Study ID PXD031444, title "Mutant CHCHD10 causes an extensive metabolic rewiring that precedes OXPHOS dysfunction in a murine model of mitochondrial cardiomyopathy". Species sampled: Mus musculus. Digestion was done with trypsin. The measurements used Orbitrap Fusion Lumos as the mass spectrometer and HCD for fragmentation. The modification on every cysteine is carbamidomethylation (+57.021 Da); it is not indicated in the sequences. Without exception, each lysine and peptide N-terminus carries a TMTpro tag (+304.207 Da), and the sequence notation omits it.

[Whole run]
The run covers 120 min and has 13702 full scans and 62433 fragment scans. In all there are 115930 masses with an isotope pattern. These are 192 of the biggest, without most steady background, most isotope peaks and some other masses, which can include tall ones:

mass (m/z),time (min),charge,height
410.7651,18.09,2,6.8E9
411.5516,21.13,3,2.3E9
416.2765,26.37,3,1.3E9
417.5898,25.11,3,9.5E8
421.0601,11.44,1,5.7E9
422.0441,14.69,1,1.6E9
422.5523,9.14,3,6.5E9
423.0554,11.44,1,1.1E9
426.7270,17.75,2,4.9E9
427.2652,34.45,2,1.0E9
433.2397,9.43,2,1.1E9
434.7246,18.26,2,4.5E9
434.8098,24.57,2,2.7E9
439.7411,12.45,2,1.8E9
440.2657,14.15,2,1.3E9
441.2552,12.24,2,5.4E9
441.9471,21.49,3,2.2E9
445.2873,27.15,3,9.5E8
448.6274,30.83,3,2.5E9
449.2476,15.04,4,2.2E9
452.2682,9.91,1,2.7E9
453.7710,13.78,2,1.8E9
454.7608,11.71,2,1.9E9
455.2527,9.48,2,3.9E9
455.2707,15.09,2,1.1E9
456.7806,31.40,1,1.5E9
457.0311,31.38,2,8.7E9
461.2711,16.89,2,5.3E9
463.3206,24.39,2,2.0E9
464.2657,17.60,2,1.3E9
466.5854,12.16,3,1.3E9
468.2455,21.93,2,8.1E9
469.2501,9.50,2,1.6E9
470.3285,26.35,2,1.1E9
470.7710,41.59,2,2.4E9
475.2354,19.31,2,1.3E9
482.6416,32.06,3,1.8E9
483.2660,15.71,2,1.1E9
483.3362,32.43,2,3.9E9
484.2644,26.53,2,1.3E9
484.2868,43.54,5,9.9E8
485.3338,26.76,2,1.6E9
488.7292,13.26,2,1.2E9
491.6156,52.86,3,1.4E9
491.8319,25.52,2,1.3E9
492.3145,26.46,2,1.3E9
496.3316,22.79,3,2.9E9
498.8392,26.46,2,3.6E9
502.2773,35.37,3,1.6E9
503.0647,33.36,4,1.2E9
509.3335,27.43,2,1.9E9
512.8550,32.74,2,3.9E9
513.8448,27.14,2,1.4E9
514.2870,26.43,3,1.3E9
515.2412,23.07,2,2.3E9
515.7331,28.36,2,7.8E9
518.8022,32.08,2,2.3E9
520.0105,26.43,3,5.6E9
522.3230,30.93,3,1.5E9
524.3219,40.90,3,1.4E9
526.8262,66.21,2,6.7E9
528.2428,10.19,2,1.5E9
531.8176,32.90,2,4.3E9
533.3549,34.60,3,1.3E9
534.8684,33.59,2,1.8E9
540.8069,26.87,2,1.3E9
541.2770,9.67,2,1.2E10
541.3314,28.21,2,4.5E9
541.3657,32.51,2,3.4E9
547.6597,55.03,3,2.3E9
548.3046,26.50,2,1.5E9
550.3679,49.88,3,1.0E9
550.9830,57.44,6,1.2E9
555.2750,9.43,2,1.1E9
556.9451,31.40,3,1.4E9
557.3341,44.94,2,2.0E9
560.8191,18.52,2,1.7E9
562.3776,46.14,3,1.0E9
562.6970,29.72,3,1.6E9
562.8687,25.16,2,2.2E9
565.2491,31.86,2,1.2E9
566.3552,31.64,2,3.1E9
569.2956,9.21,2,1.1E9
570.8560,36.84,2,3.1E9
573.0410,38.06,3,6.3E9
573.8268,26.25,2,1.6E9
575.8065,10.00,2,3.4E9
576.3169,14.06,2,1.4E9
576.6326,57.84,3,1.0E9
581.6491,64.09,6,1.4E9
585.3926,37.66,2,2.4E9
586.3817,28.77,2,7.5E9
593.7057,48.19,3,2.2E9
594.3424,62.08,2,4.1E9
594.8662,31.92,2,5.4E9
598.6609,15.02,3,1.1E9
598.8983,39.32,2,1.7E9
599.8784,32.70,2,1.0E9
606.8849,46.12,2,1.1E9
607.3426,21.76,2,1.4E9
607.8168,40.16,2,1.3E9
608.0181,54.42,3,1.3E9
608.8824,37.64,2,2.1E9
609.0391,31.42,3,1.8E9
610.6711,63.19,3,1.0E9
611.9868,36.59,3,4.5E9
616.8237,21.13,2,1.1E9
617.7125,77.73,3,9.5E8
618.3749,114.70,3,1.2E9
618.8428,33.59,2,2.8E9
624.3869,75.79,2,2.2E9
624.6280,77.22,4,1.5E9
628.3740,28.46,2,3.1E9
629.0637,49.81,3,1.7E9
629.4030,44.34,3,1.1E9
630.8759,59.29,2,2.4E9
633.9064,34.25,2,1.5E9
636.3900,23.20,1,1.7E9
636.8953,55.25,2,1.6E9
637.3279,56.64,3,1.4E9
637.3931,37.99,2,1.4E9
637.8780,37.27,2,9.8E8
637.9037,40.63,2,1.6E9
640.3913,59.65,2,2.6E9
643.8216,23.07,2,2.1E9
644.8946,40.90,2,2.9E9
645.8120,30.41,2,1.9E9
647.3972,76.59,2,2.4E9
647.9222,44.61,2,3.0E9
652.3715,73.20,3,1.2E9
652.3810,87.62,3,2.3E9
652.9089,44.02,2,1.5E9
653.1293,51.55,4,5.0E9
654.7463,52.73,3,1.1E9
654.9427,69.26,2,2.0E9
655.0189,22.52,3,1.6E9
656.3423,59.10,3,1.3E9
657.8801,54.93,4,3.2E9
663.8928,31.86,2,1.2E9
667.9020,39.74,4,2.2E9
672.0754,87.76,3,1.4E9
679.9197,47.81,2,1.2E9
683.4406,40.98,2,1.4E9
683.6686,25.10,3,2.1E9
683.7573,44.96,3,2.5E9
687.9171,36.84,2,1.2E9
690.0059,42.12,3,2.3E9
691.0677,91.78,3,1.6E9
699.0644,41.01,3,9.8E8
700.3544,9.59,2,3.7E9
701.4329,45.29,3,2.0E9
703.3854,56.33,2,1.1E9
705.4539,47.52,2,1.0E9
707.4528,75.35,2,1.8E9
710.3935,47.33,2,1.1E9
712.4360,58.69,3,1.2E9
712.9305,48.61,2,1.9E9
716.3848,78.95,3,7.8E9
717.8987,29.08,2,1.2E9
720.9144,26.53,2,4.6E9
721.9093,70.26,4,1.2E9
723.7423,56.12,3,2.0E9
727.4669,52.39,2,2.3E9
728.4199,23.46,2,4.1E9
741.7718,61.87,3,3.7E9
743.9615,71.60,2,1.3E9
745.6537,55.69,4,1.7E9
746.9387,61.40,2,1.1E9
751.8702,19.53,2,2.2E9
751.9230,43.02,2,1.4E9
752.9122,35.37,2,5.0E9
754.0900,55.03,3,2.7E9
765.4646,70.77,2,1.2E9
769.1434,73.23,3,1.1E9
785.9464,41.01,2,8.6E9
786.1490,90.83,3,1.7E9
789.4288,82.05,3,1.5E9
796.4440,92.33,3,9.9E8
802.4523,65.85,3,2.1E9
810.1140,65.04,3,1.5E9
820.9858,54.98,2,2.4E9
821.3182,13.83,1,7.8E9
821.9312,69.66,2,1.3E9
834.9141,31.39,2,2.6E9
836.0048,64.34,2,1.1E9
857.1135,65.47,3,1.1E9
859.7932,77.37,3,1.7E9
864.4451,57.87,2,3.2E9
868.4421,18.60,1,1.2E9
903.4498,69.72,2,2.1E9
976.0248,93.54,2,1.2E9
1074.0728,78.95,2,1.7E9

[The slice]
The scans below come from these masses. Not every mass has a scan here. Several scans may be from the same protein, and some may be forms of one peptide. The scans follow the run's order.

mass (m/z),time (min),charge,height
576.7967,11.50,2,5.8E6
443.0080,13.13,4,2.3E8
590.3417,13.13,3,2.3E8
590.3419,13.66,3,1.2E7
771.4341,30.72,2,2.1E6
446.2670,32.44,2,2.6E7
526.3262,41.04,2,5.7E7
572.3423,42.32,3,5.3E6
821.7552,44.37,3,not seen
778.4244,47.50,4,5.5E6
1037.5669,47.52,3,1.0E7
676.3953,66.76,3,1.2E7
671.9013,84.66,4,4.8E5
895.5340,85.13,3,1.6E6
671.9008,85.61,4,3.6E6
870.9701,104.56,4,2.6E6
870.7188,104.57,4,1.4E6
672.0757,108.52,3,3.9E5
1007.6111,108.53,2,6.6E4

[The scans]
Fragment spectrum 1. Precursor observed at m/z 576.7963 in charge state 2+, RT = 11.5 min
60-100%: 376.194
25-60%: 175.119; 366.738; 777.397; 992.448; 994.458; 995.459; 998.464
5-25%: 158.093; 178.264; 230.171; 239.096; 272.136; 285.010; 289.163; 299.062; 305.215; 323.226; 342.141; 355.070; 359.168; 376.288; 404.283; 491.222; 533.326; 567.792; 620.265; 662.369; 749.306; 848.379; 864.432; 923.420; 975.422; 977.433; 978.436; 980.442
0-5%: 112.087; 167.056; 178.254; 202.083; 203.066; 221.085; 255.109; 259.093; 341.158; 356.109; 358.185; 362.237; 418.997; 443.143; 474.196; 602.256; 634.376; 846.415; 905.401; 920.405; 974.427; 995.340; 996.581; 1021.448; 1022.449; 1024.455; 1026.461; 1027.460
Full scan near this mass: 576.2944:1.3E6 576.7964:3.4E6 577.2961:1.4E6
Assignment: VEEDSNR, 99%
Source protein: Protein phosphatase 1 regulatory subunit 12B (Ppp1r12b, Q8BG95)
Assignments: R-NH3 immonium = 112.087, y1-NH3 = 158.093, y1 = 175.119, SN internal = 202.083, DS internal = 203.066, EE internal = 259.093, y2-NH3 = 272.136, y2 = 289.163, whole tag = 305.215, y3-H2O = 358.185, y3-NH3 = 359.168, y3 = 376.194, a1 = 376.288, b1 = 404.283, y4-NH3 = 474.196, y4 = 491.222, b2 = 533.326, precursor-H2O++ = 567.792, y5-H2O = 602.256, y5 = 620.265, a3 = 634.376, b3 = 662.369, y6 = 749.306, b4 = 777.397, b5-H2O = 846.415, b5 = 864.432

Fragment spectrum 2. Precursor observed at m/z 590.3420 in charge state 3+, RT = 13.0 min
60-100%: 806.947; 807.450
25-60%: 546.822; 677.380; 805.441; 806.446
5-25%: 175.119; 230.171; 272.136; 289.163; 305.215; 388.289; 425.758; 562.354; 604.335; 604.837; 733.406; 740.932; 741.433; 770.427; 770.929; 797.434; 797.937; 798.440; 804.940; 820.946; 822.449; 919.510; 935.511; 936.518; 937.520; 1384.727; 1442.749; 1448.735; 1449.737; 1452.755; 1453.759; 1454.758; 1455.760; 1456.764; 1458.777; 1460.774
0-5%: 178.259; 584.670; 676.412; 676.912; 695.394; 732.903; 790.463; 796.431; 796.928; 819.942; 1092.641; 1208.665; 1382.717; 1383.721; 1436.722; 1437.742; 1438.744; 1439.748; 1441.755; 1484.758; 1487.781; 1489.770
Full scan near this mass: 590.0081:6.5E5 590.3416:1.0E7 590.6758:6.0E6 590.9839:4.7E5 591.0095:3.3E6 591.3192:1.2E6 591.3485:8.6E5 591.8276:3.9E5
Assignment: VASDLDRQEK, 90%
Source protein: Periplakin (Ppl, Q9R269)
Assignments: whole tag = 305.215, y6++ = 546.822, b3 = 562.354, precursor-NH3+++ = 584.670, y7++ = 604.335, y7++ M+1 = 604.837, b4 = 677.380, b5 = 790.463, y6 = 1092.641

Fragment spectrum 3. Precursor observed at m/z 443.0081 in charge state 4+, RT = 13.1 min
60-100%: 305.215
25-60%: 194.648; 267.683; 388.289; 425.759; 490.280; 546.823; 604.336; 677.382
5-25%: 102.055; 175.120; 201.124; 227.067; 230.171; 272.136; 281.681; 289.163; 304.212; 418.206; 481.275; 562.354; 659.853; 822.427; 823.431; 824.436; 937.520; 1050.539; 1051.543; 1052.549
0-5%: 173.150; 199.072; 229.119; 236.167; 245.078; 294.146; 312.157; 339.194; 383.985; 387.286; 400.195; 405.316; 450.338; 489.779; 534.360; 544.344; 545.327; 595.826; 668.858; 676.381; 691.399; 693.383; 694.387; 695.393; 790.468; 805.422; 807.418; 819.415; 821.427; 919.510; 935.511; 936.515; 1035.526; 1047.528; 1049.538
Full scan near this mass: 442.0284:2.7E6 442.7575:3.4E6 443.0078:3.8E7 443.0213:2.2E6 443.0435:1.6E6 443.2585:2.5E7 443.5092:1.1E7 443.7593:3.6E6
The same neutral mass as scan 2, at another charge and at about the same time. Shared peaks include that scan's b3, b4, b5, y6++ and y7++.
Assignment: VASDLDRQEK, 90%
Source protein: Periplakin (Ppl, Q9R269)
Assignments: E immonium = 102.055, y2-H2O++ = 281.681, whole tag = 305.215, DRQ internal = 400.195, y5-H2O++ = 481.275, y5++ = 490.280, a3 = 534.360, b3-H2O = 544.344, y6++ = 546.823, b3 = 562.354, y7-NH3++ = 595.826, y7++ = 604.336, b9++ = 659.853, b4 = 677.382, y3-NH3 = 691.399, b5 = 790.468

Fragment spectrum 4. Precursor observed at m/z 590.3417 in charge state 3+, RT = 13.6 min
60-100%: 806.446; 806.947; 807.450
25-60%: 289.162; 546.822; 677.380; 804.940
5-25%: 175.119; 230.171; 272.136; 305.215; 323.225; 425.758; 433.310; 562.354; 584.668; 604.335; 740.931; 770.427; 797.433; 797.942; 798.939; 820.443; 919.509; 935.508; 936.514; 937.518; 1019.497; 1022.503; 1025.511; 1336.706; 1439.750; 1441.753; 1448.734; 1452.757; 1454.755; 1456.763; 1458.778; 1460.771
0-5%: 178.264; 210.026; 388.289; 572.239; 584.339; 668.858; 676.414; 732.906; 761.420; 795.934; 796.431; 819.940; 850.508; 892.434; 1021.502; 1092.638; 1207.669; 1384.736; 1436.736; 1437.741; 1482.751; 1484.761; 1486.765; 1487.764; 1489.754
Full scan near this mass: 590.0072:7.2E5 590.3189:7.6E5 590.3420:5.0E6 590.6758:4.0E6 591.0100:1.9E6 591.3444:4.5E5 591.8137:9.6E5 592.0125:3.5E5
Same neutral mass as scan 3, in a different charge state. The peaks in common include scan 3's b3, b4, y6++ and y7++.
Assignment: VASDLDRQEK, 60%
Source protein: Periplakin (Ppl, Q9R269), if the peptide is right
Assignments: whole tag = 305.215, y1-H2O = 433.310, y6++ = 546.822, b3 = 562.354, precursor-H2O+++ = 584.339, precursor-NH3+++ = 584.668, y7++ = 604.335, b4 = 677.380, y6 = 1092.638, y7 = 1207.669

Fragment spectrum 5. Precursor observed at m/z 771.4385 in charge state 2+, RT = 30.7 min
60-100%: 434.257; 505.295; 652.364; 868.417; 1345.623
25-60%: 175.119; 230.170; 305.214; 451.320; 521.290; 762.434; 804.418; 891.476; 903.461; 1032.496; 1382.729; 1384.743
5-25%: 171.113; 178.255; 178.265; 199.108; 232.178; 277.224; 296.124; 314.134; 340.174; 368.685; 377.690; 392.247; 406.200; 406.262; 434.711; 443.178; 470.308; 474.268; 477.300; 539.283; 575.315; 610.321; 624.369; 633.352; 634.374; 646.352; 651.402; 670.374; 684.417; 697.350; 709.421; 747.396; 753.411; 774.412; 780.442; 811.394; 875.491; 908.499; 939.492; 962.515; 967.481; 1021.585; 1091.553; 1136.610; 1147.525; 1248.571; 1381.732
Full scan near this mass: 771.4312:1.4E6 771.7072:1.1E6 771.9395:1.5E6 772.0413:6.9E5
Assignment: TDLQEAEK, 99%
Source protein: Protein phosphatase 1 regulatory subunit 12B (Ppp1r12b, Q8BG95) (or a close relative)
Assignments: whole tag = 305.214, b1 = 406.262, y1 = 451.320, b2 = 521.290, b3 = 634.374, y3 = 651.402, b4 = 762.434, y4 = 780.442, b5 = 891.476, y5 = 908.499, b6 = 962.515, y6 = 1021.585, b7 = 1091.553, y7 = 1136.610

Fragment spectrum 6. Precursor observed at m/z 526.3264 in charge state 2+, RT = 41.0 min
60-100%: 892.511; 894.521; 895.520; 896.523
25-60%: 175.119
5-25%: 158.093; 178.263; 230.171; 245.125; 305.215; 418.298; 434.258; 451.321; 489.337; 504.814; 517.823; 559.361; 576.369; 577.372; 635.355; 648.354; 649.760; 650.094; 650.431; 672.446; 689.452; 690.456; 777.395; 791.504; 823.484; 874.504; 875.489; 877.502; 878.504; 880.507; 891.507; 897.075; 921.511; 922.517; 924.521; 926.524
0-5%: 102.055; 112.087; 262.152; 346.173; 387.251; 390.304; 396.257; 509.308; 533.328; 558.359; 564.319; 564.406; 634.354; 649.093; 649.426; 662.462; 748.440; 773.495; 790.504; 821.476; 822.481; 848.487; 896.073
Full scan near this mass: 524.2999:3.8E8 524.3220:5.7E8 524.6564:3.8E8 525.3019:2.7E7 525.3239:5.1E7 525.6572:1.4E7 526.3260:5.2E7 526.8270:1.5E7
Assignment: LASLTSR, 90%
Source protein: Protein phosphatase 1 regulatory subunit 12B (Ppp1r12b, Q8BG95) (or a close relative)
Assignments: R-NH3 immonium = 112.087, y1-NH3 = 158.093, y1 = 175.119, y2-NH3 = 245.125, y2 = 262.152, whole tag = 305.215, y3-NH3 = 346.173, a1 = 390.304, b1 = 418.298, b2 = 489.337, b3-H2O = 558.359, b3 = 576.369, y6 = 634.354, b4 = 689.452, b5 = 790.504

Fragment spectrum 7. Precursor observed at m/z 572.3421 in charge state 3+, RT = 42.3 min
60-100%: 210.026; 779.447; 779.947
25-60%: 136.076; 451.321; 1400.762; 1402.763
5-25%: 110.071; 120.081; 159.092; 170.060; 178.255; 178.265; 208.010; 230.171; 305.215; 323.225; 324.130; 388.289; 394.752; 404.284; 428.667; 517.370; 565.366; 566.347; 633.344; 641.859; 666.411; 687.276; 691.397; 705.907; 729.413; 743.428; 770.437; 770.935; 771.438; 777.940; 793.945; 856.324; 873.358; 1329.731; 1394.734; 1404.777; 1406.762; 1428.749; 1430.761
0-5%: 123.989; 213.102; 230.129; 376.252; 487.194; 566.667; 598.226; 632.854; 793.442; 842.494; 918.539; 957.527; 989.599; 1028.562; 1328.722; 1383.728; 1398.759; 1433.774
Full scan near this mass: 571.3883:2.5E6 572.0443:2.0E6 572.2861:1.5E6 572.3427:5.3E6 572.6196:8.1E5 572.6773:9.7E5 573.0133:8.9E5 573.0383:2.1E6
Assignment: VIRDFNTNK, 90%
Source protein: ELAV-like protein 1 (Elavl1, P70372) (or a close relative)
Assignments: F immonium = 120.081, whole tag = 305.215, b4++ = 394.752, b1 = 404.284, y1 = 451.321, b2 = 517.370, y2 = 565.366, precursor-NH3+++ = 566.667, b8++ = 632.854, y3 = 666.411, b5-NH3 = 918.539

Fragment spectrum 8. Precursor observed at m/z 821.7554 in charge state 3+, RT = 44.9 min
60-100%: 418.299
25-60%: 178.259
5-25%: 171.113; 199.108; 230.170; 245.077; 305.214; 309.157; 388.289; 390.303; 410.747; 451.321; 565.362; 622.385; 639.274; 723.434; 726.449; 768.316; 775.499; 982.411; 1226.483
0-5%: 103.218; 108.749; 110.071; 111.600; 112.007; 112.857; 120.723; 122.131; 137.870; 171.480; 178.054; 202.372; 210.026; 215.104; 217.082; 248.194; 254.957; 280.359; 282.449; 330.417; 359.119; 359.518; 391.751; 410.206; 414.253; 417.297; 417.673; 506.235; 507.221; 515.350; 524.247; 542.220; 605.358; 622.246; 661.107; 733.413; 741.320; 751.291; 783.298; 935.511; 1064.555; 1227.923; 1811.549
Assignment: LPPNTNDEVDEDPTGNK, 99%
Source protein: Splicing factor 3B subunit 3 (Sf3b3, Q921M3)
Assignments: PT-CO internal = 171.113, PT internal = 199.108, VD internal = 215.104, DE-CO internal = 217.082, DE internal = 245.077, whole tag = 305.214, PPN internal = 309.157, NDE internal = 359.119, a1 = 390.303, PPNT internal = 410.206, y5++ = 410.747, b1 = 418.299, y1 = 451.321, b2 = 515.350, PPNTN internal = 524.247, PNTND internal = 542.220, y2 = 565.362, y3-NH3 = 605.358, y3 = 622.385, PPNTND internal = 639.274, y4 = 723.434, b4 = 726.449, y6 = 935.511, y7 = 1064.555

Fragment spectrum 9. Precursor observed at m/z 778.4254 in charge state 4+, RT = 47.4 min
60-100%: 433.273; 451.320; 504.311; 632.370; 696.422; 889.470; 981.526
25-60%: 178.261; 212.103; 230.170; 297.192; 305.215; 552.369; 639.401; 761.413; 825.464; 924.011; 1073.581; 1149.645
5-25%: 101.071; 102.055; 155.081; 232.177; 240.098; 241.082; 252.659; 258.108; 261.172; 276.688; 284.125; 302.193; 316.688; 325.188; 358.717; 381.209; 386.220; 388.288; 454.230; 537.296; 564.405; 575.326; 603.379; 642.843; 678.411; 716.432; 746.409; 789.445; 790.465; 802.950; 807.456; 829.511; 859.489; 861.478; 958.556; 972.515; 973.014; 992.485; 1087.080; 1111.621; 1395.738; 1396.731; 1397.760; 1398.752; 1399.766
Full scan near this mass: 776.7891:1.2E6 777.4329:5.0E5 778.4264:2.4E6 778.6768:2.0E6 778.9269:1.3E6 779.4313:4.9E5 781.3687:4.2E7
Assignment: QAQEQPGEKLEDPGGLEGSTK, 99%
Source protein: Protein phosphatase 1 regulatory subunit 12B (Ppp1r12b, Q8BG95)
Assignments: Q immonium = 101.071, E immonium = 102.055, PG internal = 155.081, PGG internal = 212.103, QE-H2O internal = 240.098, QE internal = 258.108, y2++ = 276.688, PGE internal = 284.125, whole tag = 305.215, PGGL internal = 325.188, b1 = 433.273, y1 = 451.320, PGGLE internal = 454.230, b2 = 504.311, y2 = 552.369, y9++ = 575.326, b3 = 632.370, y3 = 639.401, y4-H2O = 678.411, y4 = 696.422, PGEK internal = 716.432, b4 = 761.413, KLED internal = 790.465, b9++ = 802.950, y5-H2O = 807.456, y5 = 825.464, PGEKL internal = 829.511, b10++ = 859.489, a5 = 861.478, b5 = 889.470, b11++ = 924.011, PGEKLE internal = 958.556, b12-H2O++ = 972.515, b12-NH3++ = 973.014, b12++ = 981.526, b15++ = 1087.080, y16++ = 1111.621, y9 = 1149.645

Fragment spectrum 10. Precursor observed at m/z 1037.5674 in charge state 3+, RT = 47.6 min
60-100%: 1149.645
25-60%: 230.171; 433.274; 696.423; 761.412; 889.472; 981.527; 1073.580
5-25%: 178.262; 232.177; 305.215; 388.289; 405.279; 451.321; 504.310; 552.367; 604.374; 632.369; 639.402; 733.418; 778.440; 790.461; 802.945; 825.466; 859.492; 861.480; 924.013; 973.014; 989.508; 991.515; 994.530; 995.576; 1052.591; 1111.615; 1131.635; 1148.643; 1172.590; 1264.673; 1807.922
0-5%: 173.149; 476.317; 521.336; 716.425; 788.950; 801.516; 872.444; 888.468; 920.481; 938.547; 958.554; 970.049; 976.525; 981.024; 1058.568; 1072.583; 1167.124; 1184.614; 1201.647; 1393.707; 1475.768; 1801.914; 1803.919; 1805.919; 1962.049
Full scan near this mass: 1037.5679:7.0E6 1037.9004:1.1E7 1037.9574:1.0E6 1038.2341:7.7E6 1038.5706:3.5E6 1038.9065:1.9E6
The same neutral mass as scan 9, in a different charge state and at about the same time. Shared peaks include scan 9's b12++, y1, y2, y3, y4, y5, y9 and y16++.
Assignment: QAQEQPGEKLEDPGGLEGSTK, 99%
Source protein: Protein phosphatase 1 regulatory subunit 12B (Ppp1r12b, Q8BG95)
Assignments: whole tag = 305.215, a1 = 405.279, b1 = 433.274, y1 = 451.321, a2 = 476.317, b2 = 504.310, y2 = 552.367, a3 = 604.374, b3 = 632.369, y3 = 639.402, y4 = 696.423, PGEK internal = 716.425, a4 = 733.418, b4 = 761.412, KLED internal = 790.461, b9++ = 802.945, y5 = 825.466, b10++ = 859.492, a5 = 861.480, b5-NH3 = 872.444, b5 = 889.472, b11++ = 924.013, y6 = 938.547, PGEKLE internal = 958.554, y13++ = 970.049, b12-NH3++ = 973.014, b12++ = 981.527, y7 = 995.576, y8 = 1052.591, b14++ = 1058.568, y16++ = 1111.615, y9-H2O = 1131.635, y9 = 1149.645, y17-NH3++ = 1167.124, b8 = 1172.590, y10 = 1264.673, y11 = 1393.707, b12 = 1962.049

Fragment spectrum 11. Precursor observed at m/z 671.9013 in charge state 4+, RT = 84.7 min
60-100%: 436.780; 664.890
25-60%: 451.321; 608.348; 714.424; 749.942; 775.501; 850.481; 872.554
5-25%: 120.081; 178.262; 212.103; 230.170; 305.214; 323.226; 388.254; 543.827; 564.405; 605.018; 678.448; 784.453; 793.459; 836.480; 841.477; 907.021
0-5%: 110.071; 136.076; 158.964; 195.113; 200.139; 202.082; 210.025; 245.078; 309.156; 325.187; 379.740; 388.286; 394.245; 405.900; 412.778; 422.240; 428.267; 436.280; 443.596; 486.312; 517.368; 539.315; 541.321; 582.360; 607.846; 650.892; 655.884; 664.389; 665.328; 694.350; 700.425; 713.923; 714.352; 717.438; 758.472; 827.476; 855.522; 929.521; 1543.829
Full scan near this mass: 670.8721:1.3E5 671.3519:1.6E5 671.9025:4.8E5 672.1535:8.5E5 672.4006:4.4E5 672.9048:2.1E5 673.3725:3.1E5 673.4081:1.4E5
Assignment: SKFDELVASNLPPNLK, 99%
Source protein: Large ribosomal subunit protein mL50 (Mrpl50, Q8VDT9)
Assignments: F immonium = 120.081, PP internal = 195.113, SN internal = 202.082, PN internal = 212.103, DE internal = 245.078, whole tag = 305.214, PPN internal = 309.156, NLP internal = 325.187, y4-NH3++ = 379.740, y4++ = 388.254, b2++ = 412.778, NLPP internal = 422.240, y5-NH3++ = 428.267, y5++ = 436.780, y1 = 451.321, b3++ = 486.312, b4++ = 543.827, y2 = 564.405, b5++ = 608.348, b6-H2O++ = 655.884, b6++ = 664.890, y3 = 678.448, b7++ = 714.424, b8++ = 749.942, y4-NH3 = 758.472, y4 = 775.501, b9-H2O++ = 784.453, b9++ = 793.459, b10-H2O++ = 841.477, b10++ = 850.481, y5-NH3 = 855.522, y5 = 872.554, b11++ = 907.021

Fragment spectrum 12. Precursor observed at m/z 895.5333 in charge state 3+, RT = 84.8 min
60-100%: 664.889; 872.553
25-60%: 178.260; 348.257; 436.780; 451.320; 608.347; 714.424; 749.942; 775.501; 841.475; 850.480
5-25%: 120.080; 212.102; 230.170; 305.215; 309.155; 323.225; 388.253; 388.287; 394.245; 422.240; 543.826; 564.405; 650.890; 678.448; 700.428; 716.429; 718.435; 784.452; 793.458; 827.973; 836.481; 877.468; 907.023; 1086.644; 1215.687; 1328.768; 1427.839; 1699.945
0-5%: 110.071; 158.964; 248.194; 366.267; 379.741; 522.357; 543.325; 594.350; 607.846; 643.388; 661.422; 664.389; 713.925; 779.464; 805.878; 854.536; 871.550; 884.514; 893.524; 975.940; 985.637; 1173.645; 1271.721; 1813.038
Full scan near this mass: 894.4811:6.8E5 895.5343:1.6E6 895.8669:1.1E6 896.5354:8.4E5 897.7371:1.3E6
Same neutral mass as scan 11, in a different charge state and at about the same time. The peaks in common include that scan's b11++, y1, y2, y3, y4, y4++, y5 and y5++.
Assignment: SKFDELVASNLPPNLK, 99%
Source protein: Large ribosomal subunit protein mL50 (Mrpl50, Q8VDT9)
Assignments: F immonium = 120.080, PN internal = 212.102, whole tag = 305.215, PPN internal = 309.155, y4-NH3++ = 379.741, y4++ = 388.253, NLPP internal = 422.240, y5++ = 436.780, y1 = 451.320, b4++ = 543.826, y2 = 564.405, b5++ = 608.347, y3-NH3 = 661.422, b6++ = 664.889, y3 = 678.448, b7++ = 714.424, b8++ = 749.942, y4 = 775.501, b9-H2O++ = 784.452, b9++ = 793.458, b10-H2O++ = 841.475, b10++ = 850.480, y5 = 872.553, b11++ = 907.023, y6 = 985.637, b4 = 1086.644, b5 = 1215.687, b6 = 1328.768, b7 = 1427.839, b10 = 1699.945, b11 = 1813.038

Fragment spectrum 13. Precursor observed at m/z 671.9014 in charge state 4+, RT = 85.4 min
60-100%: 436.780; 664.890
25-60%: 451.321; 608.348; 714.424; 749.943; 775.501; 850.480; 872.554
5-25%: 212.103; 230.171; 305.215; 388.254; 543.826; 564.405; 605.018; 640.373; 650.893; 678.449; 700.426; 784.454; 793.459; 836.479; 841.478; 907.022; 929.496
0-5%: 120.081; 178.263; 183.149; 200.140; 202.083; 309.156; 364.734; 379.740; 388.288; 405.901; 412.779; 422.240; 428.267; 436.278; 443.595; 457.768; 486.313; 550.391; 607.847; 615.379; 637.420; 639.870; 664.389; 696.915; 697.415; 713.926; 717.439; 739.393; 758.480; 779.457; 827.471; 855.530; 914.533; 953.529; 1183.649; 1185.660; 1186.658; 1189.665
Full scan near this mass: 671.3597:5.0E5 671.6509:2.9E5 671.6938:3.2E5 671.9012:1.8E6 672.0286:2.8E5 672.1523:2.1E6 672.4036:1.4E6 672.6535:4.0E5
Same precursor as scan 11. Recurring here: that scan's b11++, y1, y2, y3, y4, y4++, y5 and y5++.
Assignment: SKFDELVASNLPPNLK, 99%
Source protein: Large ribosomal subunit protein mL50 (Mrpl50, Q8VDT9)
Assignments: F immonium = 120.081, SN internal = 202.083, PN internal = 212.103, whole tag = 305.215, PPN internal = 309.156, y4-NH3++ = 379.740, y4++ = 388.254, b2++ = 412.779, NLPP internal = 422.240, y5-NH3++ = 428.267, y5++ = 436.780, y1 = 451.321, b3++ = 486.313, b4++ = 543.826, y2 = 564.405, b5++ = 608.348, b6++ = 664.890, y3 = 678.449, b7++ = 714.424, b8++ = 749.943, y4-NH3 = 758.480, y4 = 775.501, b9-H2O++ = 784.454, b9++ = 793.459, b10-H2O++ = 841.478, b10++ = 850.480, y5-NH3 = 855.530, y5 = 872.554, b11++ = 907.022

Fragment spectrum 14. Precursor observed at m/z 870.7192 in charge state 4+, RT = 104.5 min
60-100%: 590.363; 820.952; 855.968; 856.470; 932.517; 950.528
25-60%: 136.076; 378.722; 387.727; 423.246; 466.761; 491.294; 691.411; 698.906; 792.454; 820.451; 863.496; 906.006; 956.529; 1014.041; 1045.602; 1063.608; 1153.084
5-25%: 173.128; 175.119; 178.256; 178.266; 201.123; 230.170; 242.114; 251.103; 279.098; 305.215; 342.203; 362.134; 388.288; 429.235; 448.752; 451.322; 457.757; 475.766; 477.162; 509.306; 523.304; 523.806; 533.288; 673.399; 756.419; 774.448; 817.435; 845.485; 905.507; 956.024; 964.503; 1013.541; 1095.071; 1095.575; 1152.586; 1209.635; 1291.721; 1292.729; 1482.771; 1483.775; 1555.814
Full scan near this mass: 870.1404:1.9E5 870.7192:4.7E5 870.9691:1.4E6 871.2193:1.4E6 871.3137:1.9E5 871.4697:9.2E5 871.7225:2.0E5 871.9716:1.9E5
Assignment: WVTTASLLDYDTVAGADKFGNICVVR, 99%
Source protein: Splicing factor 3B subunit 3 (Sf3b3, Q921M3)
Assignments: Y immonium = 136.076, VT-CO internal = 173.128, y1 = 175.119, VT internal = 201.123, DY-CO internal = 251.103, DY internal = 279.098, whole tag = 305.215, LLD internal = 342.203, SLLD internal = 429.235, b1 = 491.294, y4 = 533.288, b2 = 590.363, b3-H2O = 673.399, b3 = 691.411, y9++ = 698.906, y10++ = 756.419, b4-H2O = 774.448, b4 = 792.454, y7 = 817.435, y12++ = 820.451, y12++ M+1 = 820.952, b5-H2O = 845.485, y13++ = 855.968, y13++ M+1 = 856.470, b5 = 863.496, y14++ = 905.507, y14++ M+1 = 906.006, b6-H2O = 932.517, b6 = 950.528, y15++ = 956.024, y8 = 964.503, y16++ = 1013.541, y16++ M+1 = 1014.041, b7-H2O = 1045.602, b7 = 1063.608, y17++ = 1095.071, y17++ M+1 = 1095.575, y18++ = 1152.586, b9 = 1291.721, b9 M+1 = 1292.729

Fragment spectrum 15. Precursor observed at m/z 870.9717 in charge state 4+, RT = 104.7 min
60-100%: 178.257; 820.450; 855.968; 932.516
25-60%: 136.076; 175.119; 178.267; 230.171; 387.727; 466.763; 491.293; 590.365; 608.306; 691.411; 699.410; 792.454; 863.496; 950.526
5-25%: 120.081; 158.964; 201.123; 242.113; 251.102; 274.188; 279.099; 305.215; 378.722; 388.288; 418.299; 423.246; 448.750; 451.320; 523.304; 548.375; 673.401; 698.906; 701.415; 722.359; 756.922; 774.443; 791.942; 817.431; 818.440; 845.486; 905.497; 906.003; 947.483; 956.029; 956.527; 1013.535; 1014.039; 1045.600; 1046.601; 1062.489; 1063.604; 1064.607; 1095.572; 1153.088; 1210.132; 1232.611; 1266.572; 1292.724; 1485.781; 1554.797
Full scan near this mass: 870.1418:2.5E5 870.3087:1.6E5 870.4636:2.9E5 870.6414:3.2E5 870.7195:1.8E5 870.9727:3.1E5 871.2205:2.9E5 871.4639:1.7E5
Assignment: WVTTASLLDYDTVAGADKFGNICVVR with an M+1 precursor, 99%
Source protein: Splicing factor 3B subunit 3 (Sf3b3, Q921M3)
Assignments: F immonium = 120.081, Y immonium = 136.076, y1 = 175.119, VT internal = 201.123, DY-CO internal = 251.102, y2 = 274.188, DY internal = 279.099, whole tag = 305.215, b1 = 491.293, b2 = 590.365, b3-H2O = 673.401, b3 = 691.411, y9++ = 698.906, y9++ M+1 = 699.410, b4-H2O = 774.443, y11++ = 791.942, b4 = 792.454, y7 = 817.431, y7 M+1 = 818.440, y12++ = 820.450, b5-H2O = 845.486, y13++ = 855.968, b5 = 863.496, y14++ = 905.497, y14++ M+1 = 906.003, b6-H2O = 932.516, y8-NH3 = 947.483, b6 = 950.526, y15++ = 956.029, y15++ M+1 = 956.527, y16++ = 1013.535, y16++ M+1 = 1014.039, b7-H2O = 1045.600, b7-H2O M+1 = 1046.601, b7 = 1063.604, b7 M+1 = 1064.607

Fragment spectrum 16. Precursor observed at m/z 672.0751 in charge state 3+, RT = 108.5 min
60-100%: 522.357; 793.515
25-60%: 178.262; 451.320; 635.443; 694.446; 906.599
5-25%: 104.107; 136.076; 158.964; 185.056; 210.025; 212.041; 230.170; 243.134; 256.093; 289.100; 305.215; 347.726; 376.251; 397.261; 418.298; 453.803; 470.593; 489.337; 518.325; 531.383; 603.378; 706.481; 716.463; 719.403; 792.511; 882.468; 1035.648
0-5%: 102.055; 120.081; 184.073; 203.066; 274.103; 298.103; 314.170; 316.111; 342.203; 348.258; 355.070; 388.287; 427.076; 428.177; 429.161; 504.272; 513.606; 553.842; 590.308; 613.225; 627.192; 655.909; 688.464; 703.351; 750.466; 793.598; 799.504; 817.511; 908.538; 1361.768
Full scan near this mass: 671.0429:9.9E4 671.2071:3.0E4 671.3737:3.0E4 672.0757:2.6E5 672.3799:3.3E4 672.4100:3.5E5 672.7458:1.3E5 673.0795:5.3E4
Assignment: LLYVLEADSAIAK, 99%
Source protein: Periplakin (Ppl, Q9R269)
Assignments: E immonium = 102.055, Y immonium = 136.076, DS-H2O internal = 185.056, DS internal = 203.066, LE internal = 243.134, ADS-H2O internal = 256.093, ADS internal = 274.103, whole tag = 305.215, LEA internal = 314.170, VLE internal = 342.203, y5++ = 397.261, b1 = 418.298, y1 = 451.320, y2 = 522.357, b2 = 531.383, y3 = 635.443, y4-H2O = 688.464, b3 = 694.446, y4 = 706.481, b4 = 793.515, b5 = 906.599, y6 = 908.538, b6 = 1035.648, b10-H2O = 1361.768

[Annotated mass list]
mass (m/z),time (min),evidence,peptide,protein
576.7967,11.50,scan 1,VEEDSNR,Ppp1r12b
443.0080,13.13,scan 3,VASDLDRQEK,Ppl
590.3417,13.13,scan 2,VASDLDRQEK,Ppl
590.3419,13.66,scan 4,VASDLDRQEK (uncertain),"Ppl, if the peptide is right"
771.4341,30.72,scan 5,TDLQEAEK,Ppp1r12b (or a close relative)
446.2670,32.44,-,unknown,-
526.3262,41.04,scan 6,LASLTSR,Ppp1r12b (or a close relative)
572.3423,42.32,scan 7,VIRDFNTNK,Elavl1 (or a close relative)
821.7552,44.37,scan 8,LPPNTNDEVDEDPTGNK,Sf3b3
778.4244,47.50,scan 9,QAQEQPGEKLEDPGGLEGSTK,Ppp1r12b
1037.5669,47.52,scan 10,QAQEQPGEKLEDPGGLEGSTK,Ppp1r12b
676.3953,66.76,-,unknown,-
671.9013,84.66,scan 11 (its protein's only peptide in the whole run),SKFDELVASNLPPNLK,Mrpl50 (rests on one peptide)
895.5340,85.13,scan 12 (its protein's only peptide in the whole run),SKFDELVASNLPPNLK,Mrpl50 (rests on one peptide)
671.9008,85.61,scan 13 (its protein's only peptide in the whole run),SKFDELVASNLPPNLK,Mrpl50 (rests on one peptide)
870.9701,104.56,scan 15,WVTTASLLDYDTVAGADKFGNICVVR with an M+1 precursor,Sf3b3
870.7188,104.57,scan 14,WVTTASLLDYDTVAGADKFGNICVVR,Sf3b3
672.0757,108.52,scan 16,LLYVLEADSAIAK,Ppl
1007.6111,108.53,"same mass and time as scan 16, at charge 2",LLYVLEADSAIAK,Ppl

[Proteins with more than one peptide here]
- Scans 1, 5, 6, 9 and 10: 4 peptides of Protein phosphatase 1 regulatory subunit 12B (Ppp1r12b, Q8BG95). These scans cover residues 651-658, 668-688 and 861-874 of its 976 residues. 2 of the peptides could also come from a close relative.
- Scans 2, 3 and 16: 2 peptides of Periplakin (Ppl, Q9R269). These scans cover residues 81-93 and 512-521 of its 1755 residues. Scan 4 may belong here too.
- Scans 8, 14 and 15: 2 peptides of Splicing factor 3B subunit 3 (Sf3b3, Q921M3). These scans cover residues 1032-1074 of its 1217 residues.